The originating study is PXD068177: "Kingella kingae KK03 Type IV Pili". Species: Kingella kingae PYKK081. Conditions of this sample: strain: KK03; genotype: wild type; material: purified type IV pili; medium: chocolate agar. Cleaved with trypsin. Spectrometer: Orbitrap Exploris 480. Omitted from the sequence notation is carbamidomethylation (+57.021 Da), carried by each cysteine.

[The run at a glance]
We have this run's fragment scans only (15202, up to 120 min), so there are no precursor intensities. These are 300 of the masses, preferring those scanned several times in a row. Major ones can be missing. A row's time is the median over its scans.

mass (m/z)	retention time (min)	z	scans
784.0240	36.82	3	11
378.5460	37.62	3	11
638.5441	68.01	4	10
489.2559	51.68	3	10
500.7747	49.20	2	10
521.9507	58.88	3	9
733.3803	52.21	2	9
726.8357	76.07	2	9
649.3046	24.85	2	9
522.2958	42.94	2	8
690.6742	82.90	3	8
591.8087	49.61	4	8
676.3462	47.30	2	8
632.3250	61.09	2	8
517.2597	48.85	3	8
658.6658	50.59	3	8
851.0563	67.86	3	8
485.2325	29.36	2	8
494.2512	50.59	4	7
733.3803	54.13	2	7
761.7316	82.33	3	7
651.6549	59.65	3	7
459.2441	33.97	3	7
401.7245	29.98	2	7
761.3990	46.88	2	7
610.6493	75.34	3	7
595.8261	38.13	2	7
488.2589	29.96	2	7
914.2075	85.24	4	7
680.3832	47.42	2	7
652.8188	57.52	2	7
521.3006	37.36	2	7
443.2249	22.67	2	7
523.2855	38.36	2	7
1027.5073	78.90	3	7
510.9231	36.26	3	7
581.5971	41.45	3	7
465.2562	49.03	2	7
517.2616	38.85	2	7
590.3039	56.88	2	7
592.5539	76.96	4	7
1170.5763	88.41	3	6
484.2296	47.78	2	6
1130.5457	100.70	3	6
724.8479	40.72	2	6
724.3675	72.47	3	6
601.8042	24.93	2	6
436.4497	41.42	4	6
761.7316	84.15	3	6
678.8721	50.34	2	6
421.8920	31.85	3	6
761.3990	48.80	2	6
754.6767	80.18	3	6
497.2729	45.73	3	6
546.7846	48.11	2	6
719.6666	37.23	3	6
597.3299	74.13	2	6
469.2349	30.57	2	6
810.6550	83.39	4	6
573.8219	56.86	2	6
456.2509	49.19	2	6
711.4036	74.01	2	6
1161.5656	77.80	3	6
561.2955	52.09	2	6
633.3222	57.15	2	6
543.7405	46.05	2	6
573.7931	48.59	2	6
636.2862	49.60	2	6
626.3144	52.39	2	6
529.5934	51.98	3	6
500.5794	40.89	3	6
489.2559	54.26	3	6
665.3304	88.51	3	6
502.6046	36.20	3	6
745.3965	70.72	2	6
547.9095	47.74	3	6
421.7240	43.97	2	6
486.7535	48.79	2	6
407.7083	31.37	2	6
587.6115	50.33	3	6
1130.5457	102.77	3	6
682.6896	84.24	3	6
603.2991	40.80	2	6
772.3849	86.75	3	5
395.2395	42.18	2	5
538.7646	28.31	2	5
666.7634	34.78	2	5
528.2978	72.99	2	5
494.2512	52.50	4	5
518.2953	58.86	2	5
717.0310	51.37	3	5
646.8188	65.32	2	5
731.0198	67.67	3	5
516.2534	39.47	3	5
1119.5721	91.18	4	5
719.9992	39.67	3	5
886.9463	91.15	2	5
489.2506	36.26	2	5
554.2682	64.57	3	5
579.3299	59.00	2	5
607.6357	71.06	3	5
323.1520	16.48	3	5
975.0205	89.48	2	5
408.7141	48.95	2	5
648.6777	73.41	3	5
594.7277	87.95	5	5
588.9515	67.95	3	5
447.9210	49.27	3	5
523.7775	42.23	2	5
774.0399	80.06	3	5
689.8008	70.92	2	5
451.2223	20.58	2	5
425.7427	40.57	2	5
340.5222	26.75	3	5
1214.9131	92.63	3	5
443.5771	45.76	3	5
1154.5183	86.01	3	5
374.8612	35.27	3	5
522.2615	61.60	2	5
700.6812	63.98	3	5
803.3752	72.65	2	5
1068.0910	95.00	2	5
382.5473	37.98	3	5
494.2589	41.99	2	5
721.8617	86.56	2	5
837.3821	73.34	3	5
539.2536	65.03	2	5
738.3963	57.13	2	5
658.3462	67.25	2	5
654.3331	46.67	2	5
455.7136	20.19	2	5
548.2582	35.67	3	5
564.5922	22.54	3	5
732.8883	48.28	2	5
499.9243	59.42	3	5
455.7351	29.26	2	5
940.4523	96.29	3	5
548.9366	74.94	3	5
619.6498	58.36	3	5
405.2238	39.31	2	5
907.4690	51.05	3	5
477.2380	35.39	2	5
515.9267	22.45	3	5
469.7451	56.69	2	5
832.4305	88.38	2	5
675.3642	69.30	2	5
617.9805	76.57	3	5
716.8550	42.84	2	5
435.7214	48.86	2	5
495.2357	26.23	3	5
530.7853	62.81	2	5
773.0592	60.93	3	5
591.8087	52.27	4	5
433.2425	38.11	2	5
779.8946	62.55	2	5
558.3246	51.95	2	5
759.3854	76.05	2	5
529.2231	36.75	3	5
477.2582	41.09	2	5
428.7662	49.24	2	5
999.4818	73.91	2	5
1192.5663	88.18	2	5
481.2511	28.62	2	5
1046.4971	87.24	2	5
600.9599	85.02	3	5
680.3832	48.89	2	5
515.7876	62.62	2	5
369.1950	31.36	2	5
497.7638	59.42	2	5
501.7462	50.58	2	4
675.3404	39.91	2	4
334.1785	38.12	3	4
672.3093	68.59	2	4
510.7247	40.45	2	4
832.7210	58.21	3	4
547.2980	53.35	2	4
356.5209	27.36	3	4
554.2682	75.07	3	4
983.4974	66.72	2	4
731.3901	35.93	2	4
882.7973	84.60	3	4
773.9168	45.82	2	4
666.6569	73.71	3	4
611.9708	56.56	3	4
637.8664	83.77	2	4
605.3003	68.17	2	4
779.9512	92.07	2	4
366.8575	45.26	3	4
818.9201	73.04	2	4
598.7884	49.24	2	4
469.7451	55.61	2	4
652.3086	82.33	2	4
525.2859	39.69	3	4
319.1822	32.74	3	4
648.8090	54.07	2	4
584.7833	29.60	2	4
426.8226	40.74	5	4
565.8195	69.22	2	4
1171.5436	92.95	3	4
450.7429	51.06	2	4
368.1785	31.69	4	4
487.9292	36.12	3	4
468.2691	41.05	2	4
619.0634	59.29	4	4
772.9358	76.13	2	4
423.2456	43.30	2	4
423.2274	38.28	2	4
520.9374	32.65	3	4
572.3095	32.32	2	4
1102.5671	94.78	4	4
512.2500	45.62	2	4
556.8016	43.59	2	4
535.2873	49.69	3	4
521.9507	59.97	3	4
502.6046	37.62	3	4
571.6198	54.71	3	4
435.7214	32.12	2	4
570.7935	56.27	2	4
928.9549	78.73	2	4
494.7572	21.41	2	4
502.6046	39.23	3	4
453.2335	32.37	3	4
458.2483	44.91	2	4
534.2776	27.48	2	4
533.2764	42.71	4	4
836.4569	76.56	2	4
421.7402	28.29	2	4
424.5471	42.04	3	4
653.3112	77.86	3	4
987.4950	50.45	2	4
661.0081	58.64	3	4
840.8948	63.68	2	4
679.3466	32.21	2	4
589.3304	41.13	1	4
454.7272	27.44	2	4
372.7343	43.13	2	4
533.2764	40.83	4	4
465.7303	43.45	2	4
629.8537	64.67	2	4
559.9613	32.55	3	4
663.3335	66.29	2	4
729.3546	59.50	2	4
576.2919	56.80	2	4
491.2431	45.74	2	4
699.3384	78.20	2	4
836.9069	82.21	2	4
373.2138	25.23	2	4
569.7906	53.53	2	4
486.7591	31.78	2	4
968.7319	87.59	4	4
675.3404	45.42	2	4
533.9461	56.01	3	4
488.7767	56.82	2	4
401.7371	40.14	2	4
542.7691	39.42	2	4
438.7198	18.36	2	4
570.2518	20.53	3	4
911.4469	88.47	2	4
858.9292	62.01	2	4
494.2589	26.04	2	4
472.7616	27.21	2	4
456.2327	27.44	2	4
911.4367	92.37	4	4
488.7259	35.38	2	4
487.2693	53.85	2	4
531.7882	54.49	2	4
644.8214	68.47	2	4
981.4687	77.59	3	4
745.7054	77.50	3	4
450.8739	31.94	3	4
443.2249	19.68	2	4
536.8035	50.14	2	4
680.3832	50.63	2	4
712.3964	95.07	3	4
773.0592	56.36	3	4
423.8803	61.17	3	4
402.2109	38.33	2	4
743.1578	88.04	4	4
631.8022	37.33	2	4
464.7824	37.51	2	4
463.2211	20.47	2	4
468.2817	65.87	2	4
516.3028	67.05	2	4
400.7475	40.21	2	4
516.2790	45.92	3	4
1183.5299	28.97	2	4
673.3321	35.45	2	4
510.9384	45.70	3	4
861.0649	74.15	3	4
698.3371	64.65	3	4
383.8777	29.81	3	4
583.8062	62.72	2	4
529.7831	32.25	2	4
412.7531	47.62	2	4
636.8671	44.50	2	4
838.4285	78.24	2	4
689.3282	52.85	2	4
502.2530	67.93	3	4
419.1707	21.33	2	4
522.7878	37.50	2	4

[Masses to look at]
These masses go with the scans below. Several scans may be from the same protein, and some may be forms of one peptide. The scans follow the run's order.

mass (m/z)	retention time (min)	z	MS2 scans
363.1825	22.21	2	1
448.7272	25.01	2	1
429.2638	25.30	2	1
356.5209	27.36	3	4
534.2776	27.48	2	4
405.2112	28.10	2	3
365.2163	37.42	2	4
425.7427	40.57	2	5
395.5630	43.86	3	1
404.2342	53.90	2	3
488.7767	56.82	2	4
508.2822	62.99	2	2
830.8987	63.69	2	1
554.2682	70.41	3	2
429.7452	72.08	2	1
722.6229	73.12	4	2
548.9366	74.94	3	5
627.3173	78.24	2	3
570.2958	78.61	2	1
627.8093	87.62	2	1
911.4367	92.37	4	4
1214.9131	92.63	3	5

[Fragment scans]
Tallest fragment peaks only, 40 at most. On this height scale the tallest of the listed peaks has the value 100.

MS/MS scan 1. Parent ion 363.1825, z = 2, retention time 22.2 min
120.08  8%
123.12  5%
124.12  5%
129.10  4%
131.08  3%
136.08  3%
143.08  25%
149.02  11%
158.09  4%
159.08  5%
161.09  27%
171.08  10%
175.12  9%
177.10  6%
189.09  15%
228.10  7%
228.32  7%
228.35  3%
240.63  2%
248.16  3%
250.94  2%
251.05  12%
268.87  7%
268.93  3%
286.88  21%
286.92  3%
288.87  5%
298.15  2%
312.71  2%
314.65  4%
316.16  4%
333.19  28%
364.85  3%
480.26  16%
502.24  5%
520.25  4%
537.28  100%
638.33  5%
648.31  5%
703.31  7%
Candidate sequences:
* STGFGTR, very strong
From: Porin (porB_2, A0AAX2J0L4)
Assignments:
- y5, 537.28
- y3, 333.19
- a2, 161.09
- y4, 480.26
- b2, 189.09
- b2-H2O, 171.08
- y1, 175.12
- imm(F), 120.08
- b3-H2O, 228.10
- y6, 638.33
- internal-TG, 159.08
- y5-NH3, 520.25
- y1-NH3, 158.09
- y3-NH3, 316.16
- internal-TG-CO, 131.08
- y4^2+, 240.63

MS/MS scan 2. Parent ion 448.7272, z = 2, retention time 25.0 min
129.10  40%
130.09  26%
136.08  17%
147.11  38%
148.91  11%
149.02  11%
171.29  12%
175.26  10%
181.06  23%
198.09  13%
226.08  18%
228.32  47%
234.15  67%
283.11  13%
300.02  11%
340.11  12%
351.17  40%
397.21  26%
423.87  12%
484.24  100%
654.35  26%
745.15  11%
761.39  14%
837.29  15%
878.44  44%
Candidate sequences:
* QNGLSYSK, very strong
From: Large ribosomal subunit protein bL20 (rplT, A0AAX2J6N3)
Assignments:
- y4, 484.24
- y2, 234.15
- y1-H2O, 129.10
- y1, 147.11
- y3, 397.21
- y6, 654.35
- y1-NH3, 130.09
- b2-NH3, 226.08
- imm(Y), 136.08
- b3-NH3, 283.11

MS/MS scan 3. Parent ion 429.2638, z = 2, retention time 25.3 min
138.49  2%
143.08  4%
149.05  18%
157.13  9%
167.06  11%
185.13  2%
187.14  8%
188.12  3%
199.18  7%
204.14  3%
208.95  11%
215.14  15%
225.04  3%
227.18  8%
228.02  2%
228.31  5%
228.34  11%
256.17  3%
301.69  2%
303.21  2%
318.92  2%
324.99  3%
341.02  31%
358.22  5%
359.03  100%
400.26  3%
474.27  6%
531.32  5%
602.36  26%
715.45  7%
Candidate sequences:
* AAIALDRK, very strong
From: Large ribosomal subunit protein bL20 (rplT, A0AAX2J6N3)
Assignments:
- y5, 602.36
- y6, 715.45
- y4, 531.32
- y6^2+, 358.22
- b2, 143.08
- b3, 256.17
- y2, 303.21
- y5^2+, 301.69

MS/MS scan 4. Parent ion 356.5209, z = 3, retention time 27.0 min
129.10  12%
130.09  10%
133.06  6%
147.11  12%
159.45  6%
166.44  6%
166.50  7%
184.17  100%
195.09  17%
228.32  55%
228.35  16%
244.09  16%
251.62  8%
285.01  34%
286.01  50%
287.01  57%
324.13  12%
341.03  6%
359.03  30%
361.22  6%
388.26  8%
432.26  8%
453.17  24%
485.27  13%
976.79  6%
Candidate sequences:
* GHEELNAGLK, very strong
From: Porin (porB_2, A0AAX2J0L4)
Assignments:
- b4, 453.17
- b2, 195.09
- y5-NH3, 485.27
- b3, 324.13
- y1, 147.11
- y1-H2O, 129.10
- y1-NH3, 130.09
- y4, 388.26

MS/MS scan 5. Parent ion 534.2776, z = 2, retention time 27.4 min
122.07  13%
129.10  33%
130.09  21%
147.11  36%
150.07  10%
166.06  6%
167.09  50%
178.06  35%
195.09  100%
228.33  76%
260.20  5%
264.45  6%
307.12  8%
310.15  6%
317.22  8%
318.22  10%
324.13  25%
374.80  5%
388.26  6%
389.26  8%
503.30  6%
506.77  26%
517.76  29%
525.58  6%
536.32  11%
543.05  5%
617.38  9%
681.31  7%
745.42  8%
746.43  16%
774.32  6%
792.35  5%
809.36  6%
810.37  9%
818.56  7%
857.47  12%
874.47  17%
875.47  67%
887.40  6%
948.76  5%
Same neutral mass as scan 4, at another charge and at about the same time. The peaks in common include that scan's b2, b3, y1 and y4.
Candidate sequences:
* GHEELNAGLK, very strong
From: Porin (porB_2, A0AAX2J0L4)
Assignments:
- b2, 195.09
- a2, 167.09
- y1, 147.11
- y1-H2O, 129.10
- b3, 324.13
- y1-NH3, 130.09
- y3, 317.22
- y4, 388.26
- y2, 260.20

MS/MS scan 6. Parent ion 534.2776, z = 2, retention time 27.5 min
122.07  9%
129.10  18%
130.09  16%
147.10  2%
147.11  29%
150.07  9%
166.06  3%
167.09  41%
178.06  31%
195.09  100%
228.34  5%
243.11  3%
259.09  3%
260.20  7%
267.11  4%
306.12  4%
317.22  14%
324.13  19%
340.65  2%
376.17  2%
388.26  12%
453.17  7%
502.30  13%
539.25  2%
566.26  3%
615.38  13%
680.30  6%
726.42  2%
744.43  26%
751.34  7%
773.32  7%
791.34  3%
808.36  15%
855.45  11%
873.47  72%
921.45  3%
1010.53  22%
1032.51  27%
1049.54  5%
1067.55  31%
The same precursor as scan 5 and at about the same time. The peaks in common include that scan's b2, b3, y1, y2, y3 and y4.
Candidate sequences:
* GHEELNAGLK, very strong
From: Porin (porB_2, A0AAX2J0L4)
Assignments:
- b2, 195.09
- y8, 873.47
- a2, 167.09
- parent, 1067.55
- y1, 147.11
- y7, 744.43
- y9, 1010.53
- b3, 324.13
- y1-H2O, 129.10
- y1-NH3, 130.09
- b8, 808.36
- y3, 317.22
- y5, 502.30
- y6, 615.38
- y4, 388.26
- y8-H2O, 855.45
- b4, 453.17
- y2, 260.20
- b7, 751.34
- b6, 680.30
- b3-H2O, 306.12
- internal-HE, 267.11
- internal-NAG, 243.11
- b5, 566.26
- b9, 921.45
- internal-EE, 259.09
- y7-H2O, 726.42
- b6^2+, 340.65
- b7^2+, 376.17

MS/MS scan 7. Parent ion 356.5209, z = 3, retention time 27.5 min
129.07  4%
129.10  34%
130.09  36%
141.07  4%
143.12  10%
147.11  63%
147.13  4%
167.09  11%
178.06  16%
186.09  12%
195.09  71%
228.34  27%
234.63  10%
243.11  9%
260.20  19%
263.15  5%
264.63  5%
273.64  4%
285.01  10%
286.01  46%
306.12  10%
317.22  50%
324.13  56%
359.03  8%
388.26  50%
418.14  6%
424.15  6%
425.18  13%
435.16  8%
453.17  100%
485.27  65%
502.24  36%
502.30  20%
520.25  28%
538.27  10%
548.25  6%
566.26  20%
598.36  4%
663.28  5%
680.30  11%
The same precursor as scan 4. The peaks in common include that scan's b2, b3, b4, y1 and y4.
Candidate sequences:
* GHEELNAGLK, very strong
From: Porin (porB_2, A0AAX2J0L4)
Assignments:
- b4, 453.17
- b2, 195.09
- y5-NH3, 485.27
- y1, 147.11
- b3, 324.13
- y3, 317.22
- y4, 388.26
- y1-NH3, 130.09
- y1-H2O, 129.10
- y5, 502.30
- b5, 566.26
- y2, 260.20
- a4, 425.18
- internal-NA, 186.09
- a2, 167.09
- b6, 680.30
- b3-H2O, 306.12
- a5, 538.27
- internal-NAG, 243.11
- b4-H2O, 435.16
- b5-H2O, 548.25
- internal-AG, 129.07
- y6-NH3, 598.36

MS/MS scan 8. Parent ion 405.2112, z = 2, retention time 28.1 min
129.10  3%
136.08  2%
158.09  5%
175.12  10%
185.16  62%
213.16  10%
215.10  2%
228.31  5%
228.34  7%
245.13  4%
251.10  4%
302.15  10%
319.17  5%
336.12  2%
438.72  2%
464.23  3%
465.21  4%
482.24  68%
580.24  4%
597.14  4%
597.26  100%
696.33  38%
Candidate sequences:
* IVDYGSR, very strong
From: Porin (porB_2, A0AAX2J0L4)
Assignments:
- y5, 597.26
- y4, 482.24
- a2, 185.16
- y6, 696.33
- b2, 213.16
- y1, 175.12
- y3-NH3, 302.15
- y3, 319.17
- y1-NH3, 158.09
- y5-NH3, 580.24
- y4-NH3, 465.21
- y2-NH3, 245.13
- y4-H2O, 464.23
- imm(Y), 136.08
- internal-VD, 215.10

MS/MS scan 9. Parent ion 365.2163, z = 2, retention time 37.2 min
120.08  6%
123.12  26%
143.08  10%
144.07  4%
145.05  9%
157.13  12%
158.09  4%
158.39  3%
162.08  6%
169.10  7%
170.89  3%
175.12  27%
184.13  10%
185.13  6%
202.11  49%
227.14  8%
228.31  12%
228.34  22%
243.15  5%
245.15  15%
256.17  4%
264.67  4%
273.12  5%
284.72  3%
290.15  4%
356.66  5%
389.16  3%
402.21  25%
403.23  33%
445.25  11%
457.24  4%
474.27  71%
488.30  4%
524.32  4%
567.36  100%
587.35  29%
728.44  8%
Against scan 3, the neutral mass is about 128.10 Da lighter. The peaks in common include scan 3's b2 and b3. Shifted by that mass: that scan's y2 to 175.12 (y1 here), y4 to 403.23 (y3 here), y5 to 474.27 (y4 here), y6 to 587.35 (y5 here).
Candidate sequences:
* AAIALDR, very strong
From: Large ribosomal subunit protein bL20 (rplT, A0AAX2J6N3)
Assignments:
- y4, 474.27
- y3, 403.23
- y5, 587.35
- y1, 175.12
- b2, 143.08
- y2-NH3, 273.12
- y1-NH3, 158.09
- b3, 256.17
- y4-NH3, 457.24
- y2, 290.15

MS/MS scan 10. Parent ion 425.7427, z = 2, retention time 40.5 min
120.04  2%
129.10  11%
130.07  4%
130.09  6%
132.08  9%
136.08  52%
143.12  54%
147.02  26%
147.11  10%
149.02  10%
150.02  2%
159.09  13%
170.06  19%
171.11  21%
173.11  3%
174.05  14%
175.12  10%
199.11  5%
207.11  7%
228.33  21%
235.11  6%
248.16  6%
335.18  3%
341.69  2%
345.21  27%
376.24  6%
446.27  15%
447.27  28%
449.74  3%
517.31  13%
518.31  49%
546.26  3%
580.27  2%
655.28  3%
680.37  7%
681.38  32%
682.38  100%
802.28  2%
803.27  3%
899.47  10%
Candidate sequences:
* AVYAASLR, strong
From: Porin (porB_2, A0AAX2J0L4)
Assignments:
- a2, 143.12
- imm(Y), 136.08
- b2, 171.11
- y4, 446.27
- y5, 517.31
- y1, 175.12
- y6, 680.37

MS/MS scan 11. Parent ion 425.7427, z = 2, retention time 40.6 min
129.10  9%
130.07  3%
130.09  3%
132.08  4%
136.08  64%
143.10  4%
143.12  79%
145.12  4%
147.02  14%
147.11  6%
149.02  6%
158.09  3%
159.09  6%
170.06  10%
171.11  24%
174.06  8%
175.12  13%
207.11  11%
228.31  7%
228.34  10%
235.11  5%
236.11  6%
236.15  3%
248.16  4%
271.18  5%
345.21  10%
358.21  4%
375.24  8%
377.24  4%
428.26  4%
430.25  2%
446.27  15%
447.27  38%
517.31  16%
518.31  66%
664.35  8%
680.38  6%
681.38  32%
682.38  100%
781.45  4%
Same precursor as scan 10 and at about the same time. The peaks in common include that scan's b2, y1, y4, y5 and y6.
Candidate sequences:
* AVYAASLR, very strong
From: Porin (porB_2, A0AAX2J0L4)
Assignments:
- a2, 143.12
- imm(Y), 136.08
- b2, 171.11
- y5, 517.31
- y4, 446.27
- y1, 175.12
- y3, 375.24
- y6, 680.38
- y2-NH3, 271.18
- y3-NH3, 358.21
- y4-H2O, 428.26
- y1-NH3, 158.09

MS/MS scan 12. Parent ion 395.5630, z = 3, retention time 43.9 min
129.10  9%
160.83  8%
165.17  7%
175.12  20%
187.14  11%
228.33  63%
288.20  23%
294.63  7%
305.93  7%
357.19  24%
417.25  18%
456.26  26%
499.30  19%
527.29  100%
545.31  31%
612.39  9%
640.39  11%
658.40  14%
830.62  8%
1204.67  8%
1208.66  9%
Candidate sequences:
* RAEVALQELR, very strong
From: Thiosulfate sulfurtransferase PspE (pspE, A0AAX2J6Q2)
Assignments:
- b5, 527.29
- y4, 545.31
- b4, 456.26
- b3, 357.19
- y2, 288.20
- y1, 175.12
- a5, 499.30
- y3, 417.25
- y5, 658.40
- b6, 640.39
- a6, 612.39

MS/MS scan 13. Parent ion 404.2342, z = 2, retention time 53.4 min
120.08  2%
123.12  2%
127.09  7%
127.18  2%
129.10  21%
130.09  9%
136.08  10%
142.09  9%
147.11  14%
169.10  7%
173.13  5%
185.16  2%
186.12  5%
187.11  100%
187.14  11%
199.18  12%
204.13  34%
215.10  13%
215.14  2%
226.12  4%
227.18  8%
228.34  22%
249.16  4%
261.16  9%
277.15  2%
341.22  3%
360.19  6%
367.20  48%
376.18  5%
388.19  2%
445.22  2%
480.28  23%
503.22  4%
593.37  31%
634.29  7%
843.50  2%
Candidate sequences:
* DVILYGK, very strong
From: Porin (porB_2, A0AAX2J0L4)
Assignments:
- a2, 187.11
- y3, 367.20
- y2, 204.13
- y5, 593.37
- y4, 480.28
- y1-H2O, 129.10
- y1, 147.11
- b2, 215.10
- internal-IL-CO, 199.18
- imm(Y), 136.08
- y1-NH3, 130.09
- internal-IL, 227.18
- y2-H2O, 186.12
- internal-LY-CO, 249.16
- internal-LY, 277.15

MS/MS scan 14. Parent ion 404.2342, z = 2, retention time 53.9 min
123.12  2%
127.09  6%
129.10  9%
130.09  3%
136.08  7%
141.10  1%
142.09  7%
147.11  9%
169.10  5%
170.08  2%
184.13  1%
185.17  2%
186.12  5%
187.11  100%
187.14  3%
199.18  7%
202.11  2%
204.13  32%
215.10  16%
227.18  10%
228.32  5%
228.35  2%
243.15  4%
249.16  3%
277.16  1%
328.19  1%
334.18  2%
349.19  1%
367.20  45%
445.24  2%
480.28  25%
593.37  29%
The same precursor as scan 13. Recurring here: scan 13's b2, y1, y2, y3, y4 and y5.
Candidate sequences:
* DVILYGK, very strong
From: Porin (porB_2, A0AAX2J0L4)
Assignments:
- a2, 187.11
- y3, 367.20
- y2, 204.13
- y5, 593.37
- y4, 480.28
- b2, 215.10
- internal-IL, 227.18
- y1, 147.11
- y1-H2O, 129.10
- imm(Y), 136.08
- internal-IL-CO, 199.18
- y2-H2O, 186.12
- internal-LY-CO, 249.16
- y1-NH3, 130.09
- internal-LYG, 334.18
- b3, 328.19
- y3-H2O, 349.19
- internal-LY, 277.16

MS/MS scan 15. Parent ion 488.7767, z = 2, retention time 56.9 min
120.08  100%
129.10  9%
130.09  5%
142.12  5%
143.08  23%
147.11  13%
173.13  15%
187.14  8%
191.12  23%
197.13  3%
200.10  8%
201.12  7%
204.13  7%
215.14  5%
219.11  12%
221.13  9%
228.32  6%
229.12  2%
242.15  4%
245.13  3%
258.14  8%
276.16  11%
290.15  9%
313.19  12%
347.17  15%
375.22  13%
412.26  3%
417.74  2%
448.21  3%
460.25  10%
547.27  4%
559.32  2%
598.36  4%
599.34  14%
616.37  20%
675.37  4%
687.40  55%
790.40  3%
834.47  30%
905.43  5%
Candidate sequences:
* AAFAQLVEK, very strong
From: Large ribosomal subunit protein bL20 (rplT, A0AAX2J6N3)
Assignments:
- imm(F), 120.08
- y6, 687.40
- y7, 834.47
- b2, 143.08
- internal-AF-CO, 191.12
- y5, 616.37
- internal-FAQ, 347.17
- y5-NH3, 599.34
- y1, 147.11
- y3, 375.22
- internal-AF, 219.11
- internal-AQL, 313.19
- y2, 276.16
- internal-FAQL, 460.25
- y1-H2O, 129.10
- b3, 290.15
- y2-H2O, 258.14
- internal-AQ, 200.10
- internal-VE-CO, 201.12
- y1-NH3, 130.09
- y5-H2O, 598.36
- internal-QL, 242.15
- internal-AQLV, 412.26
- internal-VE, 229.12
- y7^2+, 417.74

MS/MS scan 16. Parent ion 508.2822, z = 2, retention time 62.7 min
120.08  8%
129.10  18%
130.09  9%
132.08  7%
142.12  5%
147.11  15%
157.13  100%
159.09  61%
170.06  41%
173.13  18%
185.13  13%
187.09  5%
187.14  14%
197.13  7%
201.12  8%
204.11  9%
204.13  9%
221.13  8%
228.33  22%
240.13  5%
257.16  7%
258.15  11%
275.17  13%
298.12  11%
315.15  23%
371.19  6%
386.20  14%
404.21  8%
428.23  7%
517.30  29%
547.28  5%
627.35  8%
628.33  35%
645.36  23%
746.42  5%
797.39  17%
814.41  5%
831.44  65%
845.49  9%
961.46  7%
Candidate sequences:
* AIWQLEQK, very strong
From: Porin (porB_2, A0AAX2J0L4)
Assignments:
- a2, 157.13
- y6, 831.44
- imm(W), 159.09
- y5-NH3, 628.33
- y4, 517.30
- internal-WQ, 315.15
- y5, 645.36
- y1-H2O, 129.10
- y1, 147.11
- y3-H2O, 386.20
- y2, 275.17
- b2, 185.13
- y2-NH3, 258.15
- y1-NH3, 130.09
- y5-H2O, 627.35
- y3, 404.21
- y2-H2O, 257.16
- internal-IWQ, 428.23
- internal-QLE, 371.19
- y6-NH3, 814.41

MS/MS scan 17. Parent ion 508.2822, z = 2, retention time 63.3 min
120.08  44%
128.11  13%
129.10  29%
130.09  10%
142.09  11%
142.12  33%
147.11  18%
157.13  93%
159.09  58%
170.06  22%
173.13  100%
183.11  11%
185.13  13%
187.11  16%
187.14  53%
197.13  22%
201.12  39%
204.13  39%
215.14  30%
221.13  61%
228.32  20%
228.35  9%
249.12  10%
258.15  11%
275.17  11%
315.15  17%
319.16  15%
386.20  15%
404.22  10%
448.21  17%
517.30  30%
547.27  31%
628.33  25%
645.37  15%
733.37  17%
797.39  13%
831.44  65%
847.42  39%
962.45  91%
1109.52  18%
Same precursor as scan 16. The peaks in common include that scan's b2, y1, y2, y3, y4 and y6.
Candidate sequences:
* AIWQLEQK, very strong
From: Porin (porB_2, A0AAX2J0L4)
Assignments:
- a2, 157.13
- y6, 831.44
- imm(W), 159.09
- y4, 517.30
- y1-H2O, 129.10
- y5-NH3, 628.33
- y1, 147.11
- y3-H2O, 386.20
- b2, 185.13
- y2-NH3, 258.15
- y2, 275.17
- y1-NH3, 130.09
- y3, 404.22

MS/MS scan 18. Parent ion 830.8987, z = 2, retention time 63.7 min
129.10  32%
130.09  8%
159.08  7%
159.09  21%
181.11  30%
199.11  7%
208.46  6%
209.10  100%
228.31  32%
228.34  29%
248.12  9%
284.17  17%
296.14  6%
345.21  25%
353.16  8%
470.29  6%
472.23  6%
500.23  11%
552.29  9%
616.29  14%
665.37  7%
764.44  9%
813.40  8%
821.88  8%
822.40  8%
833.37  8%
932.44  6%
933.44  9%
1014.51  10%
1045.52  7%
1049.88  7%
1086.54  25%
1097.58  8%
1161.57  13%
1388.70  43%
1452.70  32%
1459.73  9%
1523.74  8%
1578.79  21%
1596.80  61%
Candidate sequences:
* HASGFFADVLGGM(ox)AHK, very strong
From: Porin (porB_2, A0AAX2J0L4)
Assignments:
- b2, 209.10
- y14-CH4SO, 1388.70
- y14, 1452.70
- y1-H2O, 129.10
- a2, 181.11
- y2, 284.17
- y6, 616.29
- y11, 1161.57
- b5, 500.23
- y10, 1014.51
- y8-CH4SO, 764.44
- y15-CH4SO, 1459.73
- y6-CH4SO, 552.29
- b4, 353.16
- b8, 833.37
- y11-CH4SO, 1097.58
- y15, 1523.74
- y1-NH3, 130.09
- parent-H2O^2+, 821.88
- internal-AS, 159.08
- b10, 1045.52
- y7-CH4SO, 665.37
- b9, 932.44
- y9^2+, 472.23
- b3, 296.14

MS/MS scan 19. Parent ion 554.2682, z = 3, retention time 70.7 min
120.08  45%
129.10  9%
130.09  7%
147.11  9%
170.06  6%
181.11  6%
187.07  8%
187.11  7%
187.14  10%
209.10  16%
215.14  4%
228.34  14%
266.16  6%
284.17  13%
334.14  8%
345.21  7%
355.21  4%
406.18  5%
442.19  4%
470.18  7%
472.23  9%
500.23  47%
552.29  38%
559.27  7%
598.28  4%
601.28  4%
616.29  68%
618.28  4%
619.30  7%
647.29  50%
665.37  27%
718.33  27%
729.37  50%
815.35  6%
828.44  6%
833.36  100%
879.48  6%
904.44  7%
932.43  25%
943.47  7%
The same neutral mass as scan 18, at another charge, but 7 min later. Recurring here: scan 18's b2, b5, b8, b9, y2 and y6.
Candidate sequences:
* HASGFFADVLGGM(ox)AHK, very strong
From: Porin (porB_2, A0AAX2J0L4)
Assignments:
- b8, 833.36
- y6, 616.29
- y7, 729.37
- b6, 647.29
- b5, 500.23
- imm(F), 120.08
- y6-CH4SO, 552.29
- y7-CH4SO, 665.37
- b7, 718.33
- b9, 932.43
- b2, 209.10
- y2, 284.17
- a5, 472.23
- y1-H2O, 129.10
- y1, 147.11
- internal-AD, 187.07
- internal-FAD, 334.14
- y9, 943.47
- y5, 559.27
- a6, 619.30
- y1-NH3, 130.09
- a9, 904.44
- y8, 828.44
- b8-H2O, 815.35
- y2-H2O, 266.16
- a2, 181.11
- y3, 355.21

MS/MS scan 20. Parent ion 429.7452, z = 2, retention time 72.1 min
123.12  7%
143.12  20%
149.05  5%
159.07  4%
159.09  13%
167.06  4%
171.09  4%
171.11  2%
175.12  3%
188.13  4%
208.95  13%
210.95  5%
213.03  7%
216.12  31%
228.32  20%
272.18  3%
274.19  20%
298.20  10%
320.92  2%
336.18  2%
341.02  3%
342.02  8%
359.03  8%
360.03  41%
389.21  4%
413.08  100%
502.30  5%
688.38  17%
Candidate sequences:
* GIWIDVR, very strong
From: Thiosulfate sulfurtransferase PspE (pspE, A0AAX2J6Q2)
Assignments:
- a2, 143.12
- y2, 274.19
- y5, 688.38
- imm(W), 159.09
- y4, 502.30
- y3, 389.21
- y1, 175.12
- y5-NH3^2+, 336.18
- b2, 171.11

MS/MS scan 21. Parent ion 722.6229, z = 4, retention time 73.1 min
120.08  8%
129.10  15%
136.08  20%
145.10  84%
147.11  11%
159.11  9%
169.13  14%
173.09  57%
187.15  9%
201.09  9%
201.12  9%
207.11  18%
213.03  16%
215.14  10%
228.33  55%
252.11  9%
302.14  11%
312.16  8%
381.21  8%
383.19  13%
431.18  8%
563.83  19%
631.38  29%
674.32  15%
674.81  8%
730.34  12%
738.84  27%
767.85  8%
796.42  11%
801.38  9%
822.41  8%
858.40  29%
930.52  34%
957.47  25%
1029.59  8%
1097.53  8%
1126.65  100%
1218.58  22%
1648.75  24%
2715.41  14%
Candidate sequences:
* TAEEFQQGHLQGAHNIPVDAITAQIAK, strong
From: Thiosulfate sulfurtransferase PspE (pspE, A0AAX2J6Q2)
Assignments:
- y11, 1126.65
- a2, 145.10
- b2, 173.09
- y9, 930.52
- y6, 631.38
- b15, 1648.75
- y11^2+, 563.83
- y1-H2O, 129.10
- y25, 2715.41
- internal-PVDA, 383.19
- b3, 302.14
- y1, 147.11
- internal-IT, 215.14
- y2-NH3, 201.12
- internal-AE, 201.09
- internal-IT-CO, 187.15
- internal-HN, 252.11
- internal-PVD, 312.16
- b14^2+, 767.85
- y10, 1029.59
- imm(F), 120.08
- b4, 431.18

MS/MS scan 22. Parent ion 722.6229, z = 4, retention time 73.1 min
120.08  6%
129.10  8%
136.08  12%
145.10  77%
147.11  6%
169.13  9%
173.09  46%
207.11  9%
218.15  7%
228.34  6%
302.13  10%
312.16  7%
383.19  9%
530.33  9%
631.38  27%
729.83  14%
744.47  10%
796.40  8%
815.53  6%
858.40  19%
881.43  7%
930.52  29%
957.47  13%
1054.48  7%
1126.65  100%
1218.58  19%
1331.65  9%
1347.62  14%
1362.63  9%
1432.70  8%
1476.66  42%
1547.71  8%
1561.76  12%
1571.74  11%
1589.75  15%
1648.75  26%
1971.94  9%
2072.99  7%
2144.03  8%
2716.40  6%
Same precursor as scan 21 and at about the same time. Shared peaks include scan 21's b2, b3, b15, y1, y6, y9 and y11.
Candidate sequences:
* TAEEFQQGHLQGAHNIPVDAITAQIAK, strong
From: Thiosulfate sulfurtransferase PspE (pspE, A0AAX2J6Q2)
Assignments:
- y11, 1126.65
- a2, 145.10
- b2, 173.09
- y9, 930.52
- y6, 631.38
- b15, 1648.75
- y7, 744.47
- b3, 302.13
- y5, 530.33
- internal-PVDA, 383.19
- b20, 2144.03
- y1-H2O, 129.10
- b19, 2072.99
- y2, 218.15
- internal-PVD, 312.16
- b16^2+, 881.43
- imm(F), 120.08
- y1, 147.11

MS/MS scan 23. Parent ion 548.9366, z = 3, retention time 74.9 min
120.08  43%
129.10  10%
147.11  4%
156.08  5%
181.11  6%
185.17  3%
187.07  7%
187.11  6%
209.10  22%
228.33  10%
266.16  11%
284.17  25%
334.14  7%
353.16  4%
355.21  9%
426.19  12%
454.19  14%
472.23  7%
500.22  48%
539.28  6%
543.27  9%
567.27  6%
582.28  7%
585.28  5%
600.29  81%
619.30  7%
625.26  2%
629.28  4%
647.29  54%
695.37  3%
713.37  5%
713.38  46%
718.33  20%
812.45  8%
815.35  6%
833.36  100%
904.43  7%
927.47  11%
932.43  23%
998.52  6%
Compared with scan 19, this peptide measures about 15.99 Da lighter. Recurring here: scan 19's b5, b6, b7, b8, b9, y1, y2 and y3. Moved by the same mass: that scan's y5 to 543.27, y6 to 600.29, y7 to 713.38, y8 to 812.45, y9 to 927.47.
Candidate sequences:
* HASGFFADVLGGMAHK, very strong
From: Porin (porB_2, A0AAX2J0L4)
Assignments:
- b8, 833.36
- y6, 600.29
- b6, 647.29
- b5, 500.22
- y7, 713.38
- imm(F), 120.08
- y2, 284.17
- b9, 932.43
- b2, 209.10
- b7, 718.33
- y2-H2O, 266.16
- y9, 927.47
- y1-H2O, 129.10
- y5, 543.27
- y3, 355.21
- y8, 812.45
- internal-FAD, 334.14
- a6, 619.30
- internal-AD, 187.07
- a5, 472.23
- a9, 904.43
- b8-H2O, 815.35
- y10, 998.52
- a2, 181.11
- b4, 353.16
- y1, 147.11
- b6-H2O, 629.28

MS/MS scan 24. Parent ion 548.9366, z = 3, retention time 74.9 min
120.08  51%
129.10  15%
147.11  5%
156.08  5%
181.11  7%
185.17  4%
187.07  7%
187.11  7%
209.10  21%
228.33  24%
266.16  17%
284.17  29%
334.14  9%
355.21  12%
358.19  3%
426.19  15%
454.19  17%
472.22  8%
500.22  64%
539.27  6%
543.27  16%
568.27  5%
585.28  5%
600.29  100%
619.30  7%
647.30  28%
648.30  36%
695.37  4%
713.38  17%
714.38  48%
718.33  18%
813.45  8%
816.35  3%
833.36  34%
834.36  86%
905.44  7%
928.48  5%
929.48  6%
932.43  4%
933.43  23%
The same precursor as scan 23 and at about the same time. Recurring here: that scan's b8, b9, y1, y2, y3, y5, y6 and y7.
Candidate sequences:
* HASGFFADVLGGMAHK, very strong
From: Porin (porB_2, A0AAX2J0L4)
Assignments:
- y6, 600.29
- b5, 500.22
- imm(F), 120.08
- b8, 833.36
- y2, 284.17
- b6, 647.30
- b2, 209.10
- b7, 718.33
- y2-H2O, 266.16
- y7, 713.38
- y5, 543.27
- y1-H2O, 129.10
- y3, 355.21
- internal-FAD, 334.14
- internal-AD, 187.07
- a2, 181.11
- a6, 619.30
- y1, 147.11
- b9, 932.43

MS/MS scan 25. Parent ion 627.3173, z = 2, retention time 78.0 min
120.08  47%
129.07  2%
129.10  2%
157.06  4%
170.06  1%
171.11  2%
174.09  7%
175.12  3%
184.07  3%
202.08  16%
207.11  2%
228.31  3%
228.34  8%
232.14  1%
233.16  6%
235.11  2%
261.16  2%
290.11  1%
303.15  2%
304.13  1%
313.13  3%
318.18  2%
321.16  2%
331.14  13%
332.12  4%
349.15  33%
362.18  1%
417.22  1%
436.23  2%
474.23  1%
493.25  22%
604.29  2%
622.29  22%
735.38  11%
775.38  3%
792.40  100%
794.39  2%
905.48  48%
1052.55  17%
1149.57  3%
Candidate sequences:
* NSFIGLEGGFGR, very strong
From: Porin (porB_2, A0AAX2J0L4)
Assignments:
- y8, 792.40
- y9, 905.48
- imm(F), 120.08
- b3, 349.15
- y5, 493.25
- y6, 622.29
- y10, 1052.55
- b2, 202.08
- b3-H2O, 331.14
- y7, 735.38
- a2, 174.09
- internal-FI-CO, 233.16
- b3-NH3, 332.12
- y1, 175.12
- b2-H2O, 184.07
- y8-NH3, 775.38
- internal-SF, 235.11
- internal-SF-CO, 207.11
- a3, 321.16
- y6-H2O, 604.29
- y4, 436.23
- internal-IG, 171.11
- internal-FI, 261.16
- internal-FIG, 318.18
- y2, 232.14
- y3-NH3, 362.18

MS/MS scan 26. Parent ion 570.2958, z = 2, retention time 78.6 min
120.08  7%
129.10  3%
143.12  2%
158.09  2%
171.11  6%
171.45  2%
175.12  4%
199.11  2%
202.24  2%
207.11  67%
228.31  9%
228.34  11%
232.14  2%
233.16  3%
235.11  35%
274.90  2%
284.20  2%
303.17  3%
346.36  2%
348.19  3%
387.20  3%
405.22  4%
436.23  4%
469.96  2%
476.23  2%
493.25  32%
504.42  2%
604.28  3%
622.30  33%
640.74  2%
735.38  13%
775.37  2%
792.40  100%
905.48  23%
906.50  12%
Relative to scan 25, the neutral mass is about 114.04 Da lighter. The peaks in common include scan 25's y1, y2, y4, y5, y6, y7, y8 and y9. Shifted by that mass: scan 25's b3 to 235.11 (b2 here).
Candidate sequences:
* SFIGLEGGFGR, very strong
From: Porin (porB_2, A0AAX2J0L4)
Assignments:
- y8, 792.40
- a2, 207.11
- b2, 235.11
- y6, 622.30
- y5, 493.25
- y9, 905.48
- y7, 735.38
- imm(F), 120.08
- internal-IG, 171.11
- b4, 405.22
- y4, 436.23
- y1, 175.12
- y6-H2O, 604.28
- b4-H2O, 387.20
- b3, 348.19
- y8-NH3, 775.37
- y1-NH3, 158.09
- y2, 232.14
- y5-NH3, 476.23
- internal-IGL, 284.20
- internal-IG-CO, 143.12

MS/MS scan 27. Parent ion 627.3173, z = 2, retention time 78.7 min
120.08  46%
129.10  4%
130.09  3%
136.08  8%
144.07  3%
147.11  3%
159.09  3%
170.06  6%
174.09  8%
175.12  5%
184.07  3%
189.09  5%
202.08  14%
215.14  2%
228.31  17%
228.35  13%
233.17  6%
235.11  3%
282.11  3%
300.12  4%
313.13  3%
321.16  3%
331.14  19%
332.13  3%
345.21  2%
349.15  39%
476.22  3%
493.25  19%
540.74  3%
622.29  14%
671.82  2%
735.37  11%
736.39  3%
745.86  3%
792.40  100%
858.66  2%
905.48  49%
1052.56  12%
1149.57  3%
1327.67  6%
Same precursor as scan 25. Shared peaks include that scan's b3, y1, y5, y6, y7, y8, y9 and y10.
Candidate sequences:
* NSFIGLEGGFGR, very strong
From: Porin (porB_2, A0AAX2J0L4)
Assignments:
- y8, 792.40
- y9, 905.48
- imm(F), 120.08
- b3, 349.15
- y5, 493.25
- b3-H2O, 331.14
- b2, 202.08
- y6, 622.29
- y10, 1052.56
- y7, 735.37
- a2, 174.09
- y1, 175.12
- internal-SF, 235.11
- a3, 321.16
- y5-NH3, 476.22
- b2-H2O, 184.07

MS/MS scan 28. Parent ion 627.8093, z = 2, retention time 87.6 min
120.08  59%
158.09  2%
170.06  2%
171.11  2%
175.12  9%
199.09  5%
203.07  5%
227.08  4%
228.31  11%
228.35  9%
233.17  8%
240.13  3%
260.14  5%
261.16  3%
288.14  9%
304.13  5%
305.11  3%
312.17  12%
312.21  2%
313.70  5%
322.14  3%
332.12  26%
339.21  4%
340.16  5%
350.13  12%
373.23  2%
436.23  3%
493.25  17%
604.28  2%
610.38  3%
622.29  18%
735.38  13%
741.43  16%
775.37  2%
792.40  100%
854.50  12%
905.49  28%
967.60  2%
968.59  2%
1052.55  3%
Against scan 25, the neutral mass is about 0.98 Da heavier. Recurring here: scan 25's y1, y4, y5, y6, y7, y8, y9 and y10. Shifted by that mass: that scan's b2 to 203.07, b3 to 350.13.
Candidate sequences:
* N(deam)SFIGLEGGFGR, very strong
From: Porin (porB_2, A0AAX2J0L4)
Assignments:
- y8, 792.40
- imm(F), 120.08
- y9, 905.49
- b3-H2O, 332.12
- y6, 622.29
- y5, 493.25
- y7, 735.38
- b3, 350.13
- y1, 175.12
- internal-FI-CO, 233.17
- b2, 203.07
- y10, 1052.55
- internal-FI, 261.16
- a3, 322.14
- y4, 436.23
- internal-IG, 171.11
- y8-NH3, 775.37
- y1-NH3, 158.09
- y6-H2O, 604.28

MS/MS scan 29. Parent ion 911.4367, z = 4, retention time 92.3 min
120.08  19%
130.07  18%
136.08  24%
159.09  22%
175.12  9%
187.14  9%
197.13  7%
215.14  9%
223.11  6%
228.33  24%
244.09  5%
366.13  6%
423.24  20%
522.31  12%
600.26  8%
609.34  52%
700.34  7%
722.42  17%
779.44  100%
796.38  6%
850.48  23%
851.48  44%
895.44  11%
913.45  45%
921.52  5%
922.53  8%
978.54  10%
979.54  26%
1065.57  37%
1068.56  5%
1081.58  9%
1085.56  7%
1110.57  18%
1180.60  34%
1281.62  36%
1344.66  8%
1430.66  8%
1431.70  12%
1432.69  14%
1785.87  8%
Candidate sequences:
* LTVGYQHNPVGDFAGNLDQWSYDSGAAGLSVFTR, strong
From: Porin (porB_2, A0AAX2J0L4)
Assignments:
- y7, 779.44
- y5, 609.34
- b8, 913.45
- y11, 1065.57
- b12, 1281.62
- y12, 1180.60
- imm(Y), 136.08
- y8, 850.48
- imm(W), 159.09
- y3, 423.24
- imm(F), 120.08
- y6, 722.42
- y4, 522.31
- b8-H2O, 895.44
- y10, 978.54
- y1, 175.12
- b2, 215.14
- a2, 187.14
- b2-H2O, 197.13
- y9, 921.52
- internal-DQ, 244.09

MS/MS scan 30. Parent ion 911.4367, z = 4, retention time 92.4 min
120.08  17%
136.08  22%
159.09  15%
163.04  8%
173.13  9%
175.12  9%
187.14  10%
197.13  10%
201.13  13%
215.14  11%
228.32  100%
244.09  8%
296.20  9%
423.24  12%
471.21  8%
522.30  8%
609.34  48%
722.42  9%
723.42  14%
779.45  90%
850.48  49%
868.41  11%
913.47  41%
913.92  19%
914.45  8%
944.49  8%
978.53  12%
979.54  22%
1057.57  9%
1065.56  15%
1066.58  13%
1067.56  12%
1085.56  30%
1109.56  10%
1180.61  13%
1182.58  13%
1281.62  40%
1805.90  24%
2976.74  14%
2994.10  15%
Same precursor as scan 29 and at about the same time. Recurring here: that scan's y4, y5, y6, y7, y8, y10, y11 and y12.
Candidate sequences:
* LTVGYQHNPVGDFAGNLDQWSYDSGAAGLSVFTR, strong
From: Porin (porB_2, A0AAX2J0L4)
Assignments:
- y7, 779.45
- y8, 850.48
- y5, 609.34
- b12, 1281.62
- imm(Y), 136.08
- imm(F), 120.08
- y11, 1065.56
- imm(W), 159.09
- internal-TV, 201.13
- y12, 1180.61
- y3, 423.24
- y10, 978.53
- b2, 215.14
- b2-H2O, 197.13
- b10, 1109.56
- a2, 187.14
- y1, 175.12
- b3-H2O, 296.20
- internal-TV-CO, 173.13
- y6, 722.42
- y4, 522.30
- internal-DQ, 244.09

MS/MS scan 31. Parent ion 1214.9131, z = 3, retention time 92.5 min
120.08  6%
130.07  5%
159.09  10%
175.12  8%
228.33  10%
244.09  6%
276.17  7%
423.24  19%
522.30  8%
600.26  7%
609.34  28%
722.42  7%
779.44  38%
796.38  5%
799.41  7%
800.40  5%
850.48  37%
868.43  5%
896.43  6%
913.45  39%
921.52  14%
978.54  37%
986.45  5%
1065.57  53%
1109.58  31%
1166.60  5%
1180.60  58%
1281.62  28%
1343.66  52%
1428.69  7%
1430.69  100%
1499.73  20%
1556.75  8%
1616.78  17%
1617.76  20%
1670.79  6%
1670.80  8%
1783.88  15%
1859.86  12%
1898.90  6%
The same neutral mass as scan 29, at another charge and at about the same time. Recurring here: that scan's y5, y6, y7, y8, y9, y10, y11 and y12.
Candidate sequences:
* LTVGYQHNPVGDFAGNLDQWSYDSGAAGLSVFTR, very strong
From: Porin (porB_2, A0AAX2J0L4)
Assignments:
- y14, 1430.69
- y12, 1180.60
- y11, 1065.57
- y13, 1343.66
- b8, 913.45
- y7, 779.44
- y8, 850.48
- y10, 978.54
- b10, 1109.58
- b12, 1281.62
- y5, 609.34
- b14, 1499.73
- y3, 423.24
- y15, 1616.78
- b17, 1783.88
- y9, 921.52
- y17, 1859.86
- imm(W), 159.09
- y1, 175.12
- y4, 522.30
- b15, 1556.75
- b13, 1428.69
- b7, 799.41
- y2, 276.17
- y6, 722.42
- b8-NH3, 896.43
- b18, 1898.90
- imm(F), 120.08
- b16, 1670.79
- internal-DQ, 244.09
- b11, 1166.60

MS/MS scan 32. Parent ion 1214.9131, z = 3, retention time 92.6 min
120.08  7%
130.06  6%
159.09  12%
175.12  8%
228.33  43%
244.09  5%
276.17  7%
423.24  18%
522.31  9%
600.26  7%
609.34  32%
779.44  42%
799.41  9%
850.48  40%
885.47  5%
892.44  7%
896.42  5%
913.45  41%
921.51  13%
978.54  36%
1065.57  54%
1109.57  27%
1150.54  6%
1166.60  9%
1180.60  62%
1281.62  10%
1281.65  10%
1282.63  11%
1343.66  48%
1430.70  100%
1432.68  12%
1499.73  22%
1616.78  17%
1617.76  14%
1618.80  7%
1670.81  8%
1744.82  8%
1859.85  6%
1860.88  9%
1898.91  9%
Same precursor as scan 31 and at about the same time. The peaks in common include that scan's y9, y10, y11, y12, y13, y14, y15 and y17.
Candidate sequences:
* LTVGYQHNPVGDFAGNLDQWSYDSGAAGLSVFTR, very strong
From: Porin (porB_2, A0AAX2J0L4)
Assignments:
- y14, 1430.70
- y12, 1180.60
- y11, 1065.57
- y13, 1343.66
- y7, 779.44
- b8, 913.45
- y8, 850.48
- y10, 978.54
- y5, 609.34
- b10, 1109.57
- b14, 1499.73
- y3, 423.24
- y15, 1616.78
- y9, 921.51
- imm(W), 159.09
- b12 M+1, 1282.63
- b12, 1281.62
- y4, 522.31
- b7, 799.41
- b18, 1898.91
- b11, 1166.60
- b16, 1670.81
- y16, 1744.82
- y1, 175.12
- imm(F), 120.08
- b17^2+, 892.44
- y2, 276.17
- b21^2+, 1150.54
- y17, 1859.85
- internal-DQ, 244.09
- b8-NH3, 896.42

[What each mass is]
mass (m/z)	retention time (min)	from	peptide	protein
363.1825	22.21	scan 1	STGFGTR	Porin (A0AAX2J0L4)
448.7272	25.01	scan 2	QNGLSYSK	rplT
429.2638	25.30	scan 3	AAIALDRK	rplT
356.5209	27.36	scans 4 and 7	GHEELNAGLK	Porin (A0AAX2J0L4)
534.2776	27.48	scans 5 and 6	GHEELNAGLK	Porin (A0AAX2J0L4)
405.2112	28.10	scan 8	IVDYGSR	Porin (A0AAX2J0L4)
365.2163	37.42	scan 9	AAIALDR	rplT
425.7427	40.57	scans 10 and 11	AVYAASLR	Porin (A0AAX2J0L4)
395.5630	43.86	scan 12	RAEVALQELR	pspE
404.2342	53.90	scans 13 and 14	DVILYGK	Porin (A0AAX2J0L4)
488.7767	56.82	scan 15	AAFAQLVEK	rplT
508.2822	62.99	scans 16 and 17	AIWQLEQK	Porin (A0AAX2J0L4)
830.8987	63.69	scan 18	HASGFFADVLGGM(ox)AHK	Porin (A0AAX2J0L4)
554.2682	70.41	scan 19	HASGFFADVLGGM(ox)AHK	Porin (A0AAX2J0L4)
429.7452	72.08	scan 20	GIWIDVR	pspE
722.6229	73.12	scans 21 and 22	TAEEFQQGHLQGAHNIPVDAITAQIAK	pspE
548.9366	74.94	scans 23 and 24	HASGFFADVLGGMAHK	Porin (A0AAX2J0L4)
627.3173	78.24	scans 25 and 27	NSFIGLEGGFGR	Porin (A0AAX2J0L4)
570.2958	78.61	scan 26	SFIGLEGGFGR	Porin (A0AAX2J0L4)
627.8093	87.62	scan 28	N(deam)SFIGLEGGFGR	Porin (A0AAX2J0L4)
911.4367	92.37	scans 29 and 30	LTVGYQHNPVGDFAGNLDQWSYDSGAAGLSVFTR	Porin (A0AAX2J0L4)
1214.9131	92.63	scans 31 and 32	LTVGYQHNPVGDFAGNLDQWSYDSGAAGLSVFTR	Porin (A0AAX2J0L4)

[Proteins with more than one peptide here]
- Scans 1, 4, 5, 6, 7, 8, 10, 11, 13, 14, 16, 17, 18, 19, 23, 24, 25, 26, 27, 28, 29, 30, 31 and 32: 10 peptides of Porin (porB_2, A0AAX2J0L4). These scans cover residues 20-26, 46-52, 57-74, 81-133, 174-181 and 184-199 of its 332 residues.
- Scans 2, 3, 9 and 15: 4 peptides of Large ribosomal subunit protein bL20 (rplT, A0AAX2J6N3). These scans cover residues 71-78, 86-93 and 104-112 of its 118 residues.
- Scans 12, 20, 21 and 22: 3 peptides of Thiosulfate sulfurtransferase PspE (pspE, A0AAX2J6Q2). These scans cover residues 39-72 and 90-99 of its 121 residues.